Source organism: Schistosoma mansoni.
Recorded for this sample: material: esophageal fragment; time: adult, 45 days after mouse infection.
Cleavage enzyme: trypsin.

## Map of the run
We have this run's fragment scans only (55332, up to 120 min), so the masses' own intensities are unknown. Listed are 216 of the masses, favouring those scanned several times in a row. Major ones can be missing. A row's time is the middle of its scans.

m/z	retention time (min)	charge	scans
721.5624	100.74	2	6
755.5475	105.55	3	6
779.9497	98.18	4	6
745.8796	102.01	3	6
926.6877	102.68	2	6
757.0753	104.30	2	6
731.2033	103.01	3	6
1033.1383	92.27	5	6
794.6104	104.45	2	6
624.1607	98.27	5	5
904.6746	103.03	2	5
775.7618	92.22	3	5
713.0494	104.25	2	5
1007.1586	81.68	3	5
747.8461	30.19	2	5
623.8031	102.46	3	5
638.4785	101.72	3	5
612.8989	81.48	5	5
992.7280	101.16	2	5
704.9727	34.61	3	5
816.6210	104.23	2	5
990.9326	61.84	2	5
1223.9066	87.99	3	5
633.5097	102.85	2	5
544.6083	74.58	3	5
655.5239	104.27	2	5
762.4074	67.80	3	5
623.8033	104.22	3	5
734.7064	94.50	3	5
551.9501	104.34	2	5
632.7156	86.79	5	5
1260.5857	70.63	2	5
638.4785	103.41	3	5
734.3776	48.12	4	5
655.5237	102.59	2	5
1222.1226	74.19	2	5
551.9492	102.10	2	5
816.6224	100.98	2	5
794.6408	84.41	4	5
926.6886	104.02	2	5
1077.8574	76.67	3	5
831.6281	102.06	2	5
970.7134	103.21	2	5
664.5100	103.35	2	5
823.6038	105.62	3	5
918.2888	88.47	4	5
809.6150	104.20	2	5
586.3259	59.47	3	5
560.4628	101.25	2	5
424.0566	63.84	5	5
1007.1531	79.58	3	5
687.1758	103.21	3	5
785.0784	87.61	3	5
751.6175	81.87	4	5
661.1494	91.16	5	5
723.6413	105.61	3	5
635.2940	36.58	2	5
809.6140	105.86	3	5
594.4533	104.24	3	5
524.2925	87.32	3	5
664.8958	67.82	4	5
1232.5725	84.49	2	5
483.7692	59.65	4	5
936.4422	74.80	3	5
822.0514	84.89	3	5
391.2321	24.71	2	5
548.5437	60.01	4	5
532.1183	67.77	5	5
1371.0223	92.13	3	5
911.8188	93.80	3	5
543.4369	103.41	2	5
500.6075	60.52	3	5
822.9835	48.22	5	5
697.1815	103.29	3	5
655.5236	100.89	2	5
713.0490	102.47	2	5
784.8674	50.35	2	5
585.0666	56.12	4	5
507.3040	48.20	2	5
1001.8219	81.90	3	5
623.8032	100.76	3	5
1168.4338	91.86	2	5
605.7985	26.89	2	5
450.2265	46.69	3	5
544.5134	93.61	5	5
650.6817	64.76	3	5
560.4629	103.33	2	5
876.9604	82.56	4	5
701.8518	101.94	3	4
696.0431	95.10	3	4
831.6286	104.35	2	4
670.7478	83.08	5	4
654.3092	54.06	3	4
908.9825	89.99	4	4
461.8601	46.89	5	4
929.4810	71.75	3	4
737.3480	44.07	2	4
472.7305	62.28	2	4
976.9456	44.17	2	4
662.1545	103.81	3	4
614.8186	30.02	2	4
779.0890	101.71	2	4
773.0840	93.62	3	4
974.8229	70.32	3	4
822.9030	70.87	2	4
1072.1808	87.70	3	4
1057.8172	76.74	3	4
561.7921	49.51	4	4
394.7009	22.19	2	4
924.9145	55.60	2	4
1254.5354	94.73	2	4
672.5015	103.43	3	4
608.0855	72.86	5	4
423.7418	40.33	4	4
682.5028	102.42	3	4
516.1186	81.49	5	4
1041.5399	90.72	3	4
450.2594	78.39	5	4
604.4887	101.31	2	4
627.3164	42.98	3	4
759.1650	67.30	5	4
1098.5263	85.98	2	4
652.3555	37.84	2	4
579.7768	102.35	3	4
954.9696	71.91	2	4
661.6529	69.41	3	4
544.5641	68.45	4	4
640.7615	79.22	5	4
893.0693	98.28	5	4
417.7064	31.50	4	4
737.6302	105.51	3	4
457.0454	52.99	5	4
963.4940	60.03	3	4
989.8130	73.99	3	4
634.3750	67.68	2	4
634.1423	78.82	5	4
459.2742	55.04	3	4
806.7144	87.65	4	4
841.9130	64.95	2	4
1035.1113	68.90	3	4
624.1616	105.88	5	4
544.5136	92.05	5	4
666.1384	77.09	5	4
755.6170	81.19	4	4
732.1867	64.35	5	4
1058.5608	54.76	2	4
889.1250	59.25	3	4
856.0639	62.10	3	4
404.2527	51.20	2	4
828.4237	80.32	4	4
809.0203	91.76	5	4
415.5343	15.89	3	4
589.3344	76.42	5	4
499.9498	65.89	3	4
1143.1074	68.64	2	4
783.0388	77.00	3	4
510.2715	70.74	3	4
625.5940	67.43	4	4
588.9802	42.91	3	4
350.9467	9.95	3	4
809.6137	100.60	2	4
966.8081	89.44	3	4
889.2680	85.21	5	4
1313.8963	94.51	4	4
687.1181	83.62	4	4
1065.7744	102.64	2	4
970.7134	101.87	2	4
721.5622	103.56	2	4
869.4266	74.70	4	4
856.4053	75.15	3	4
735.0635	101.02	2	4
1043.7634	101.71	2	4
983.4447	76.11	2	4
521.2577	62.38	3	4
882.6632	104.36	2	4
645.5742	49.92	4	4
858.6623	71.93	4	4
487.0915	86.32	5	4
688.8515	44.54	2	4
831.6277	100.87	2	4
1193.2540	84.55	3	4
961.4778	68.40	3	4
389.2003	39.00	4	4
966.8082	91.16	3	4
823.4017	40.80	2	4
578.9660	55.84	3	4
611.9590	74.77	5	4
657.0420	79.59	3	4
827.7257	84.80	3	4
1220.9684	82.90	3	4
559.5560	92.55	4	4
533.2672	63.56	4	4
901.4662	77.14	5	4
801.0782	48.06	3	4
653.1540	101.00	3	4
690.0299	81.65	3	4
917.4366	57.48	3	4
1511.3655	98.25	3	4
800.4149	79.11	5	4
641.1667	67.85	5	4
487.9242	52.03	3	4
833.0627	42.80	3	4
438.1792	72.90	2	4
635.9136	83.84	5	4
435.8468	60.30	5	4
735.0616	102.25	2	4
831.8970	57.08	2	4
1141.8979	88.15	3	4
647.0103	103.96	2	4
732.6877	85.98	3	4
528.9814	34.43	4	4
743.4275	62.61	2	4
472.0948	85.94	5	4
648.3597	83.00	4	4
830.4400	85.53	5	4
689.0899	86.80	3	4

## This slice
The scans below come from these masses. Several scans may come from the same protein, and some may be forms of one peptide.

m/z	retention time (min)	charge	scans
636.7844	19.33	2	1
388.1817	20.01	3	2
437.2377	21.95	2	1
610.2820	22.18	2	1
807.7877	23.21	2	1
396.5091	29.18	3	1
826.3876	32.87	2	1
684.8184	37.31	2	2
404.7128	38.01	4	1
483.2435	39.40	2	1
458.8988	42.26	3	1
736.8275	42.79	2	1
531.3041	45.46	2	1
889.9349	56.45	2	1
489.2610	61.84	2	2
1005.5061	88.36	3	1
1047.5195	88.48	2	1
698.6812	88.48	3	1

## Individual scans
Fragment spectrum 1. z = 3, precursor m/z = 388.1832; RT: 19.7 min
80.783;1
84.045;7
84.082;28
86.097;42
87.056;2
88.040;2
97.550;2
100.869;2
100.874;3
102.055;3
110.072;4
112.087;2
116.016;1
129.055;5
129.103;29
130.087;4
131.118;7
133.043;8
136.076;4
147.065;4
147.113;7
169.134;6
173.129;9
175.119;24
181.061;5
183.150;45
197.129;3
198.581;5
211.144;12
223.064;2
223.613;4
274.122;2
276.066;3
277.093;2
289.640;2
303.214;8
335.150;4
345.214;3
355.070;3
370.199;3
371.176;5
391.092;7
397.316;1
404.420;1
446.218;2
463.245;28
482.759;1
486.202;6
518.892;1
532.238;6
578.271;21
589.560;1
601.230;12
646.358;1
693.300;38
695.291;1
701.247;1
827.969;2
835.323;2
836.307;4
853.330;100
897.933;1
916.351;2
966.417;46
Ranking: {"VPLC[Carbamidomethyl]DDC[Carbamidomethyl]KR": "high"}
Assignments:
K-NH3 immonium 84.082
L/I immonium 86.097
D immonium 88.040
R-NH3 immonium 112.087
C(cam) immonium 133.043
a2 169.134
y1 175.119
int(PL-CO) 183.150
b2 197.129
int(PL) 211.144
y3-NH3^2 223.613
int(LC[Carbamidomethyl]) 274.122
int(C[Carbamidomethyl]D) 276.066
y4^2 289.640
y2 303.214
int(PLC[Carbamidomethyl]) 371.176
int(C[Carbamidomethyl]DD) 391.092
y3-NH3 446.218
y3 463.245
b8-NH3^2 486.202
y8^2 532.238
y4 578.271
int(PLC[Carbamidomethyl]DD) 601.230
y5 693.300
y6-H2O 835.323
y6-NH3 836.307
y6 853.330
y7 966.417

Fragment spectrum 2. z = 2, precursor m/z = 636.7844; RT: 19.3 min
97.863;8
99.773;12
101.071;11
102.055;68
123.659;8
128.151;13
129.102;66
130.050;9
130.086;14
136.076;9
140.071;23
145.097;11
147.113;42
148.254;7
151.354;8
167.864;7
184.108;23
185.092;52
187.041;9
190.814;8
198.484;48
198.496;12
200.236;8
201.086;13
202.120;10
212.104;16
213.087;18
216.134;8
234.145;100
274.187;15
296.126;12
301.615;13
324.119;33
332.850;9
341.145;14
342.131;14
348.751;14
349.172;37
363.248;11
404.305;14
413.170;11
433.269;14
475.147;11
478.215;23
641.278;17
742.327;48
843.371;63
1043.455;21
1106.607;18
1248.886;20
Ranking: {"QTEATTYEDSK": "high"}
Assignments:
a1 101.071
E immonium 102.055
y1-H2O 129.102
y1-NH3 130.086
Y immonium 136.076
y1 147.113
int(EA) 201.086
a2 202.120
b2-H2O 212.104
b2-NH3 213.087
y2-H2O 216.134
y2 234.145
b3-H2O 341.145
b3-NH3 342.131
y3 349.172
b4-NH3 413.170
y4 478.215
y5 641.278
y6 742.327
y7 843.371
y9 1043.455

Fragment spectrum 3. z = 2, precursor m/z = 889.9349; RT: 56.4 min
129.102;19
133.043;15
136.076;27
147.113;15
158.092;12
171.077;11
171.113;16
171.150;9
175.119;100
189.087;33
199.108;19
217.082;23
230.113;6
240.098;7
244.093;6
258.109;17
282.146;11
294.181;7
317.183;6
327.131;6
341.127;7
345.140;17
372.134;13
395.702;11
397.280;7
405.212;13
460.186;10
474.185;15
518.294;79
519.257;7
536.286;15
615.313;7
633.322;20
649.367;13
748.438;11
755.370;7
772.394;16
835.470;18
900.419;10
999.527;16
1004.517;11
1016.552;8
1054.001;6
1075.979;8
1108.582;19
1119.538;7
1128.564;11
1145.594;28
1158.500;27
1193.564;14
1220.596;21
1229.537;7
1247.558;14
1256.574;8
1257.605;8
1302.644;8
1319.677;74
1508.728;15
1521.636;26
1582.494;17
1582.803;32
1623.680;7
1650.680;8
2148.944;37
Ranking: {"TPTC[Carbamidomethyl]PNC[Carbamidomethyl]LSVLNQFK": "high"}
Assignments:
y1-H2O 129.102
C(cam) immonium 133.043
y1 147.113
a2 171.113
b2 199.108
b3-H2O 282.146
y2 294.181
int(C[Carbamidomethyl]PN) 372.134
y3-NH3 405.212
b4 460.186
y4-NH3 519.257
y4 536.286
y5 649.367
y6 748.438
y7 835.470
y9 1108.582
y11-NH3 1302.644
y11 1319.677

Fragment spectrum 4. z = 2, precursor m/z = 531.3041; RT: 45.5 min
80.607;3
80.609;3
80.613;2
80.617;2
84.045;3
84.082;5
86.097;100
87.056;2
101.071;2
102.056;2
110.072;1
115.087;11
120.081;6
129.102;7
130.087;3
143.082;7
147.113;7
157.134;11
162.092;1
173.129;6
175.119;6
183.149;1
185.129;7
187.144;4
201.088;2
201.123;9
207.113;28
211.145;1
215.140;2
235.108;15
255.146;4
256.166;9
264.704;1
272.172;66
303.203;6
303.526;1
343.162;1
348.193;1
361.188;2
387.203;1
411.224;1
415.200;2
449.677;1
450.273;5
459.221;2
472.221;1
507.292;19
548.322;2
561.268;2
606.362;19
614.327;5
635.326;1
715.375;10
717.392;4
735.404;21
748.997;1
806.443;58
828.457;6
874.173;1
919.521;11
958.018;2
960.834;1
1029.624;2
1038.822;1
Ranking: {"AAIAEVGFGVK": "high"}
Assignments:
E-H2O immonium 84.045
K-NH3 immonium 84.082
L/I immonium 86.097
E immonium 102.056
a2 115.087
F immonium 120.081
y1-H2O 129.102
y1-NH3 130.087
b2 143.082
y1 147.113
int(AI-CO) 157.134
int(AI) 185.129
int(AE) 201.088
b3 256.166
y3 303.203
int(VGFG) 361.188
y4 450.273
y5 507.292
y6 606.362
y7-H2O 717.392
y7 735.404
y8 806.443
y9 919.521
Probably co-isolated: SFLTQVDPR, 2+, precursor 531.78. Ions: y1 175.119, b2 235.108, y2 272.172, b3 348.193, y5 614.327, y6 715.375, y7 828.457

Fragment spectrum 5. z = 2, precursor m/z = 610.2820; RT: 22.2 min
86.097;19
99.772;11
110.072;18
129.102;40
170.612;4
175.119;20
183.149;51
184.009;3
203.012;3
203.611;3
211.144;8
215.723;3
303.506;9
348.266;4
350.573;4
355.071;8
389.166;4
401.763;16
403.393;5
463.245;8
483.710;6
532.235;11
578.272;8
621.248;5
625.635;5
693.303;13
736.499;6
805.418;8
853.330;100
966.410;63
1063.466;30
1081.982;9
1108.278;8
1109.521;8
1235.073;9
Compared with scan 1, this peptide measures about 57.02 Da heavier. Shared peaks include that scan's y1, y3, y4, y5, y6, y7 and y8^2.
Ranking: {"GVPLC[Carbamidomethyl]DDC[Carbamidomethyl]KR": "high"}
Assignments:
L/I immonium 86.097
a2 129.102
y1 175.119
int(PL-CO) 183.149
int(PL) 211.144
y3 463.245
y7^2 483.710
y8^2 532.235
y4 578.272
y5 693.303
y6 853.330
y7 966.410
y8 1063.466

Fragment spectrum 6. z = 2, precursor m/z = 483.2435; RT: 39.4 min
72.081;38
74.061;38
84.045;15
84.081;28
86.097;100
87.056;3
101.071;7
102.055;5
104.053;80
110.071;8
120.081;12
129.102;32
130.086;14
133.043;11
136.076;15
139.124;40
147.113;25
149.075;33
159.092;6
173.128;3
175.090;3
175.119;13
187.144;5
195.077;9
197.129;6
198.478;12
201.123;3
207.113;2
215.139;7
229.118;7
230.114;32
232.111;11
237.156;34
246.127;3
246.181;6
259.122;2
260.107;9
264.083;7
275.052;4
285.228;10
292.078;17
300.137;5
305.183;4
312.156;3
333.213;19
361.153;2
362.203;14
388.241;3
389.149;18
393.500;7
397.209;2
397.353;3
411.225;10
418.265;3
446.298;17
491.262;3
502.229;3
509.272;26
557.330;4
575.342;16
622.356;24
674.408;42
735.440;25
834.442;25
Ranking: {"MC[Carbamidomethyl]VEISVK": "high"}
Assignments:
V immonium 72.081
E-H2O immonium 84.045
K-NH3 immonium 84.081
L/I immonium 86.097
E immonium 102.055
M immonium 104.053
y1-H2O 129.102
y1-NH3 130.086
C(cam) immonium 133.043
y1 147.113
int(IS-CO) 173.128
int(IS) 201.123
y4-NH3^2 215.139
int(VE) 229.118
int(C[Carbamidomethyl]V-CO) 232.111
y2 246.181
int(C[Carbamidomethyl]V) 260.107
a2 264.083
b2 292.078
y3 333.213
int(C[Carbamidomethyl]VE) 389.149
y4 446.298
y5-H2O 557.330
y5 575.342
y6 674.408
y7 834.442

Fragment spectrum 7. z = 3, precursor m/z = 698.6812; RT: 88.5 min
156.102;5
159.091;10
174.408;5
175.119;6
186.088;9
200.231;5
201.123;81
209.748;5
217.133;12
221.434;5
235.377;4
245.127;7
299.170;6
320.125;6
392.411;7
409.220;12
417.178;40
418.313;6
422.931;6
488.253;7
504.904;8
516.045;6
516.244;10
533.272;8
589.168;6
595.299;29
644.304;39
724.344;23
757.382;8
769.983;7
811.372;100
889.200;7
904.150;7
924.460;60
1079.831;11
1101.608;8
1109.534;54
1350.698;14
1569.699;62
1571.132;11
Ranking: {"DIPFGDVQLGQLSEWFSR": "fairly high"}
Assignments:
W immonium 159.091
y1 175.119
int(GQ) 186.088
a2 201.123
y2-NH3 245.127
int(QLG) 299.170
int(FGD) 320.125
y3 409.220
int(PFGD) 417.178
int(LSEW) 516.244
y4 595.299
int(PFGDVQ) 644.304
y5 724.344
y6 811.372
y7 924.460
y9 1109.534
y11 1350.698

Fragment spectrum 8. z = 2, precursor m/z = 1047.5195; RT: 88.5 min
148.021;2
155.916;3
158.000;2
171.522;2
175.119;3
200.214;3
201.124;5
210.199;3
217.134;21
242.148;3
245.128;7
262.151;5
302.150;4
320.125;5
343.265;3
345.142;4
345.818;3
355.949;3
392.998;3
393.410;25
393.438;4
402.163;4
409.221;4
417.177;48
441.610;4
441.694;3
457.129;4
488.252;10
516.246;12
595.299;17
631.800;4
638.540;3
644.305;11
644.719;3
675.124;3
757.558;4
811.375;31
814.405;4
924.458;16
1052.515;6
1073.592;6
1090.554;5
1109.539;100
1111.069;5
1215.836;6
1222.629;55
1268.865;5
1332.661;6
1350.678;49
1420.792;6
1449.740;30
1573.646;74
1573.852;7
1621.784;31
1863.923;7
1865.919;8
Same neutral mass as scan 7, in a different charge state and at about the same time. Recurring here: scan 7's y1, y3, y4, y6, y7, y9 and y11.
Ranking: {"DIPFGDVQLGQLSEWFSR": "high"}
Assignments:
y1 175.119
a2 201.124
int(PF-CO) 217.134
int(QL) 242.148
int(PF) 245.128
y2 262.151
int(PFG) 302.150
int(FGD) 320.125
y3 409.221
int(PFGD) 417.177
int(LSEW) 516.246
y4 595.299
int(PFGDVQ) 644.305
y6 811.375
y7 924.458
y8 1052.515
y9 1109.539
y10 1222.629
y11-H2O 1332.661
y11 1350.678
y12 1449.740
y14 1621.784
y16 1865.919

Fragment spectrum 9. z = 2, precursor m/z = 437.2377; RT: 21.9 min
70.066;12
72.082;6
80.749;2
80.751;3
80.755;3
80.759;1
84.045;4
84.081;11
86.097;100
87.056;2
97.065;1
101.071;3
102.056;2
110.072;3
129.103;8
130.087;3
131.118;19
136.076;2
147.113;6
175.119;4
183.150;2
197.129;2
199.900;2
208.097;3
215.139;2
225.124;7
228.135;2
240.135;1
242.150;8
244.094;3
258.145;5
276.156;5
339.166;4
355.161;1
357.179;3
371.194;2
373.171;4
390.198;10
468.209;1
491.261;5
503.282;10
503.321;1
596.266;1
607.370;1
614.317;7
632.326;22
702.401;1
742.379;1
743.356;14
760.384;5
Ranking: {"LQELNEK": "high"}
Assignments:
E-H2O immonium 84.045
K-NH3 immonium 84.081
L/I immonium 86.097
N immonium 87.056
Q immonium 101.071
E immonium 102.056
y1-H2O 129.103
y1-NH3 130.087
y1 147.113
b2-NH3 225.124
int(LN) 228.135
b2 242.150
int(NE) 244.094
y2-H2O 258.145
y2 276.156
int(ELN-H2O) 339.166
int(ELN) 357.179
b3 371.194
y3-NH3 373.171
y3 390.198
y4 503.282
y5-H2O 614.317
y5 632.326
y6-H2O 742.379
y6-NH3 743.356
y6 760.384

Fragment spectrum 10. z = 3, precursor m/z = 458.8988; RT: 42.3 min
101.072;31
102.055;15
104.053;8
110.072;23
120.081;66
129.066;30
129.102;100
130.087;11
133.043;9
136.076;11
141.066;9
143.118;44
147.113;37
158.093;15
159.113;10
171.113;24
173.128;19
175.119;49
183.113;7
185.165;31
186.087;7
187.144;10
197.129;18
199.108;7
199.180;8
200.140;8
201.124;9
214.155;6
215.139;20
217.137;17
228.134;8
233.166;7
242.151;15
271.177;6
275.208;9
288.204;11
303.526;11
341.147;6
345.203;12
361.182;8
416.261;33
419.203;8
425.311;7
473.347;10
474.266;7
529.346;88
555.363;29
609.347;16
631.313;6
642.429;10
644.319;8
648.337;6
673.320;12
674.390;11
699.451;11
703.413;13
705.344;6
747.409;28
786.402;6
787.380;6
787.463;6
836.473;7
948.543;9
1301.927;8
Ranking: {"ANC[Carbamidomethyl]ENSGILQLR": "high"}
Assignments:
Q immonium 101.072
E immonium 102.055
C(cam) immonium 133.043
a2 158.093
y1 175.119
b2 186.087
y2-NH3 271.177
y2 288.204
y3 416.261
y4 529.346
y5 642.429
y6 699.451

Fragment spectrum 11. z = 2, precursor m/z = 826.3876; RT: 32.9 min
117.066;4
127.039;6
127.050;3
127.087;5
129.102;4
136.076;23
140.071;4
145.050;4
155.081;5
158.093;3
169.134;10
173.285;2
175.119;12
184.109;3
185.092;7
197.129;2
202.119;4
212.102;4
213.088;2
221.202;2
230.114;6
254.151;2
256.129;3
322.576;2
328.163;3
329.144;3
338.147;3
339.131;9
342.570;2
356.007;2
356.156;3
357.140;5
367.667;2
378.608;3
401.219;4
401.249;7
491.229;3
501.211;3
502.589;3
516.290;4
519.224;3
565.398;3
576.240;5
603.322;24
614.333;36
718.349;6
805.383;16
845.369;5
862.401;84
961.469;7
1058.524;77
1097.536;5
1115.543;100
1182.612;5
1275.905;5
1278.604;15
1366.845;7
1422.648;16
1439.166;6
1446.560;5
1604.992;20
Ranking: {"QTGSYGPVGSDSGGNLR": "high"}
Assignments:
int(GP-CO) 127.087
Y immonium 136.076
int(GP) 155.081
y1-NH3 158.093
int(PV-CO) 169.134
y1 175.119
int(PV) 197.129
a2 202.119
b2-H2O 212.102
b2-NH3 213.088
b2 230.114
int(GPV) 254.151
b4-H2O 356.156
b4-NH3 357.140
y5 516.290
b5-H2O 519.224
b6-H2O 576.240
y6 603.322
y7 718.349
y8 805.383
y9-NH3 845.369
y9 862.401
y10 961.469
y11 1058.524
y12-H2O 1097.536
y12 1115.543
y13 1278.604

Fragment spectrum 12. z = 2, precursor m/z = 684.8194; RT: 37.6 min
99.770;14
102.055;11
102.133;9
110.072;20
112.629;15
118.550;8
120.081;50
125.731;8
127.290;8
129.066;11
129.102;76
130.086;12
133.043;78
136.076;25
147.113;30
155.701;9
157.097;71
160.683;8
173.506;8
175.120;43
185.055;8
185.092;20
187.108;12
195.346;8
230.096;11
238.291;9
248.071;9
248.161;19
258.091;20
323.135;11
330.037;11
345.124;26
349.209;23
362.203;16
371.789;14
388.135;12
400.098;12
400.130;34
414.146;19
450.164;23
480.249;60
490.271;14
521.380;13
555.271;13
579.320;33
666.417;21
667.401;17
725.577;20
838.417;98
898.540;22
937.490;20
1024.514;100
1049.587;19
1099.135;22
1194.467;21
Ranking: {"SPC[Carbamidomethyl]SVC[Carbamidomethyl]VVMTTK": "high"}
Assignments:
y1-H2O 129.102
y1-NH3 130.086
C(cam) immonium 133.043
y1 147.113
a2 157.097
b2 185.092
int(SV) 187.108
int(PC[Carbamidomethyl]-CO) 230.096
int(C[Carbamidomethyl]S) 248.071
y2 248.161
int(PC[Carbamidomethyl]) 258.091
b3 345.124
y3 349.209
b4-H2O 414.146
y4 480.249
y5 579.320
y7 838.417
y8 937.490
y9 1024.514

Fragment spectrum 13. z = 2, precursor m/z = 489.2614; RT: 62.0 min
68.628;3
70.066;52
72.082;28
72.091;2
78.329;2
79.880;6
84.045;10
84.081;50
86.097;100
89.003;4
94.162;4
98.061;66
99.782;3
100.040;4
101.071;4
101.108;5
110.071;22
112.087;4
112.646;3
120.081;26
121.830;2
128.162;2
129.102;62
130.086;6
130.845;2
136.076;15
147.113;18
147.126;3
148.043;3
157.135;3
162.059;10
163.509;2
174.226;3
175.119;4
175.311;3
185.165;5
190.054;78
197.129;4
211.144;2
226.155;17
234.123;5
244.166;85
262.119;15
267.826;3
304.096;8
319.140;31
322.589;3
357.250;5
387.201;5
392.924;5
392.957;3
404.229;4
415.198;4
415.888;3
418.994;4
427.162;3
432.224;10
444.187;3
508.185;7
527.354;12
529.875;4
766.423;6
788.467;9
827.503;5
Ranking: {"[Acetyl]-M[Oxidation]NFGLLPK": "high"}
Assignments:
P immonium 70.066
K-NH3 immonium 84.081
L/I immonium 86.097
K immonium 101.108
F immonium 120.081
y1-H2O 129.102
y1-NH3 130.086
y1 147.113
a1 162.059
b1 190.054
int(LP) 211.144
y2-H2O 226.155
int(NF-CO) 234.123
y2 244.166
int(NF) 262.119
b2 304.096
int(NFG) 319.140
y3 357.250
int(NFGL) 432.224
b4-CH4SO 444.187
b4 508.185
y5 527.354
y7 788.467

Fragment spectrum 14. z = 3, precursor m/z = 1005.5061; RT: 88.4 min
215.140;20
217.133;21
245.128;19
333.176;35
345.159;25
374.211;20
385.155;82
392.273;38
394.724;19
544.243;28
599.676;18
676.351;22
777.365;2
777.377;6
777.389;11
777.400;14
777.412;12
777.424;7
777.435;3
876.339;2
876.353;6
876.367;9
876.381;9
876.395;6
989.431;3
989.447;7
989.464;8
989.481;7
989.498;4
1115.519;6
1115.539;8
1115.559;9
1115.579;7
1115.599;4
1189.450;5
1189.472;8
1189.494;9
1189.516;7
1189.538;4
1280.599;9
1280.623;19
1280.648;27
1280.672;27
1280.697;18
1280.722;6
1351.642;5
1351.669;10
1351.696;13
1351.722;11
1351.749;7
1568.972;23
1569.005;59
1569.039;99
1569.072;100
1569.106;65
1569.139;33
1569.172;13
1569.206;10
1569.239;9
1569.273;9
Ranking: {"EIC[Carbamidomethyl]LASDSLPFTDTLAYLNLTTLEGEK": "fairly high"}
Assignments:
a2 215.140
y3 333.176
int(C[Carbamidomethyl]LA) 345.159
b3-H2O 385.155
y6 676.351
y7 777.400
b8 876.381
b9 989.464
y11 1280.672
y12 1351.722

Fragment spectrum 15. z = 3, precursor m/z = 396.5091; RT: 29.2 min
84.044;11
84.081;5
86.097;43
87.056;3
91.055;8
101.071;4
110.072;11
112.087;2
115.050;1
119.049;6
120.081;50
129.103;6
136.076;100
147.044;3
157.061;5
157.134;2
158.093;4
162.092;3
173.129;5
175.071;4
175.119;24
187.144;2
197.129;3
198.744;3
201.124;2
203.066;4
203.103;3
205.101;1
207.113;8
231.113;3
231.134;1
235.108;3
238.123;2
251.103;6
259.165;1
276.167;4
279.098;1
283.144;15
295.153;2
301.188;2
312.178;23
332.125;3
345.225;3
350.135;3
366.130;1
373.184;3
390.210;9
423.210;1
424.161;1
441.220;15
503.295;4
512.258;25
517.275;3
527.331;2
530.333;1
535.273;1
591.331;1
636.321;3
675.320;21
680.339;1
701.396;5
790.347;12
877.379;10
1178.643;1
Ranking: {"YFSDYAEHR": "high"}
Assignments:
E-H2O immonium 84.044
H immonium 110.072
R-NH3 immonium 112.087
F immonium 120.081
Y immonium 136.076
y1-NH3 158.093
int(SD-CO) 175.071
y1 175.119
int(SD) 203.066
int(FS-CO) 207.113
int(FS) 235.108
int(DY-CO) 251.103
int(DY) 279.098
a2 283.144
y2-NH3 295.153
y2 312.178
int(FSD-H2O) 332.125
int(FSD) 350.135
int(SDY) 366.130
y3-H2O 423.210
y3 441.220
y4 512.258
y5 675.320
y6 790.347
y7 877.379
Probably co-isolated: SGRPHTVLTQINTR, 4+, precursor 395.72. Ions: y2 276.167, y3 390.210, y4 503.295, b5 535.273, b6 636.321

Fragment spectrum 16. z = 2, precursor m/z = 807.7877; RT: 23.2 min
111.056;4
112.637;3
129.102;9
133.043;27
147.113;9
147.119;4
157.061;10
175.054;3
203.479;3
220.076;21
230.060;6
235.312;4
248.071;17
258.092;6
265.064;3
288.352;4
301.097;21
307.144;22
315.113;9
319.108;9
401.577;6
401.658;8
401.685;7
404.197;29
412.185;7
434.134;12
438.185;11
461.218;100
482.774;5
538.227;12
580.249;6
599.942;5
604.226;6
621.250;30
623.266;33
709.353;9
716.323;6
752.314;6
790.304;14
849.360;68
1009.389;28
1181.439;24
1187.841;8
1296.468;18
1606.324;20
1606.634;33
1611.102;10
Ranking: {"C[Carbamidomethyl]SADGDC[Carbamidomethyl]PEGQMC[Carbamidomethyl]K": "high"}
Assignments:
y1-H2O 129.102
a1 133.043
y1 147.113
a2 220.076
b2-H2O 230.060
b2 248.071
int(C[Carbamidomethyl]P) 258.092
b3-H2O 301.097
y2 307.144
b3 319.108
int(PEGQ) 412.185
b4 434.134
y3 438.185
y5 623.266
y6 752.314
y7 849.360
y8 1009.389
y10 1181.439
y11 1296.468

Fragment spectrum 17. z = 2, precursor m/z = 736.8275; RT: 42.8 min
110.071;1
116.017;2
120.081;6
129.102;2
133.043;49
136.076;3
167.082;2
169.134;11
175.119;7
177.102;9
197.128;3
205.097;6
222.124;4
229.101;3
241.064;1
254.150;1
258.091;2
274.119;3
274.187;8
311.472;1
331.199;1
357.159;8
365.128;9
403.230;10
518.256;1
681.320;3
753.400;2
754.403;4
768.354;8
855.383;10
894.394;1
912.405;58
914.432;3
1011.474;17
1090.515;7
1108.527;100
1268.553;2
Ranking: {"GFC[Carbamidomethyl]PVGSSYDEVR": "high"}
Assignments:
F immonium 120.081
C(cam) immonium 133.043
Y immonium 136.076
int(PV-CO) 169.134
y1 175.119
a2 177.102
int(PV) 197.128
b2 205.097
int(PVG) 254.150
int(C[Carbamidomethyl]P) 258.091
y2 274.187
int(C[Carbamidomethyl]PV) 357.159
b3 365.128
y3 403.230
y4 518.256
y5 681.320
y6 768.354
y7 855.383
y8-H2O 894.394
y8 912.405
y9 1011.474
y10-H2O 1090.515
y10 1108.527
y11 1268.553

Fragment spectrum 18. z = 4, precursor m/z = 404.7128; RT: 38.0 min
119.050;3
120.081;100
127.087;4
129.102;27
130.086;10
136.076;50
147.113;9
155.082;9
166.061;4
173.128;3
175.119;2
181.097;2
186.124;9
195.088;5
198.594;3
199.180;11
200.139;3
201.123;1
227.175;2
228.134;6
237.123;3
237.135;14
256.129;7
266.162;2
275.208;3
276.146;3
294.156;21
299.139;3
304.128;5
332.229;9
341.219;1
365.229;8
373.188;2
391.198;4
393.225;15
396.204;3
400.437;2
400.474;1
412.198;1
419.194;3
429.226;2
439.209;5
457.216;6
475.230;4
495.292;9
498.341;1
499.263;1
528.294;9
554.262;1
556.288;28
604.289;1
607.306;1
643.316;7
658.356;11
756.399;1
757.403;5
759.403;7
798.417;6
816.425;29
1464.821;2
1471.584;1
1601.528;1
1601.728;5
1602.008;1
Ranking: {"VHGVYFPGTYYGKK": "high"}
Assignments:
F immonium 120.081
int(PG-CO) 127.087
y1-H2O 129.102
y1-NH3 130.086
Y immonium 136.076
y1 147.113
int(PG) 155.082
int(GK) 186.124
int(HG) 195.088
b2 237.135
int(PGT) 256.129
a3 266.162
y2 275.208
b3-H2O 276.146
b3 294.156
y3 332.229
a4 365.229
b4 393.225
int(PGTY) 419.194
y4 495.292
a5 528.294
b5 556.288
y5 658.356
y6 759.403
y7-H2O 798.417
y7 816.425

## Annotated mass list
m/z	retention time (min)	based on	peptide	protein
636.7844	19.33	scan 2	QTEATTYEDSK	DUF727 domain-containing protein (G4VJX1)
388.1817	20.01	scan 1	VPLC[Carbamidomethyl]DDC[Carbamidomethyl]KR	Saposin containing protein (G4LVS4)
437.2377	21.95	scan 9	LQELNEK	DUF727 domain-containing protein (G4VJX1)
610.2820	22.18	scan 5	GVPLC[Carbamidomethyl]DDC[Carbamidomethyl]KR	Saposin containing protein (G4LVS4)
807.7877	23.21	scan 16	C[Carbamidomethyl]SADGDC[Carbamidomethyl]PEGQMC[Carbamidomethyl]K	Putative DNA double-strand break repair rad50 ATPase (A0A3Q0KLU0)
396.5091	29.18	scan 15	YFSDYAEHR	ATP synthase f chain, mitochondrial-related (G4LVE7)
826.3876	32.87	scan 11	QTGSYGPVGSDSGGNLR	Putative rab-2,4,14 (G4VQ12)
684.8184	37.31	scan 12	SPC[Carbamidomethyl]SVC[Carbamidomethyl]VVMTTK	Saposin containing protein (G4LVS4)
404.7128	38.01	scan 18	VHGVYFPGTYYGKK	ATP synthase f chain, mitochondrial-related (G4LVE7)
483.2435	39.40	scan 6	MC[Carbamidomethyl]VEISVK	DUF727 domain-containing protein (G4VJX1)
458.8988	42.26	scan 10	ANC[Carbamidomethyl]ENSGILQLR	Ubiquitin-like-conjugating enzyme ATG3 (G4VTM4)
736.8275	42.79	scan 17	GFC[Carbamidomethyl]PVGSSYDEVR	DUF727 domain-containing protein (G4VJX1)
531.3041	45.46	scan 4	AAIAEVGFGVK	DUF727 domain-containing protein (G4VJX1)
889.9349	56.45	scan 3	TPTC[Carbamidomethyl]PNC[Carbamidomethyl]LSVLNQFK	Saposin containing protein (G4LVS4)
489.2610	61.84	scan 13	[Acetyl]-M[Oxidation]NFGLLPK	ATP synthase f chain, mitochondrial-related (G4LVE7)
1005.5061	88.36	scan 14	EIC[Carbamidomethyl]LASDSLPFTDTLAYLNLTTLEGEK	DUF727 domain-containing protein (G4VJX1)
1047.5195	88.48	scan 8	DIPFGDVQLGQLSEWFSR	ATP synthase f chain, mitochondrial-related (G4LVE7)
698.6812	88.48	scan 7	DIPFGDVQLGQLSEWFSR	ATP synthase f chain, mitochondrial-related (G4LVE7)

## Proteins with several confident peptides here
- Scans 1, 3, 5 and 12: 4 peptides of Saposin containing protein (G4LVS4). These scans cover residues 129-138, 255-269 and 649-660 of its 927 residues.
- Scans 2, 4, 6, 9, 14 and 17: 6 peptides of DUF727 domain-containing protein (G4VJX1). These scans cover residues 33-91 and 137-154 of its 154 residues.
- Scans 7, 8, 13, 15 and 18: 4 peptides of ATP synthase f chain, mitochondrial-related (G4LVE7). These scans cover residues 2-9, 15-46 and 92-100 of its 108 residues.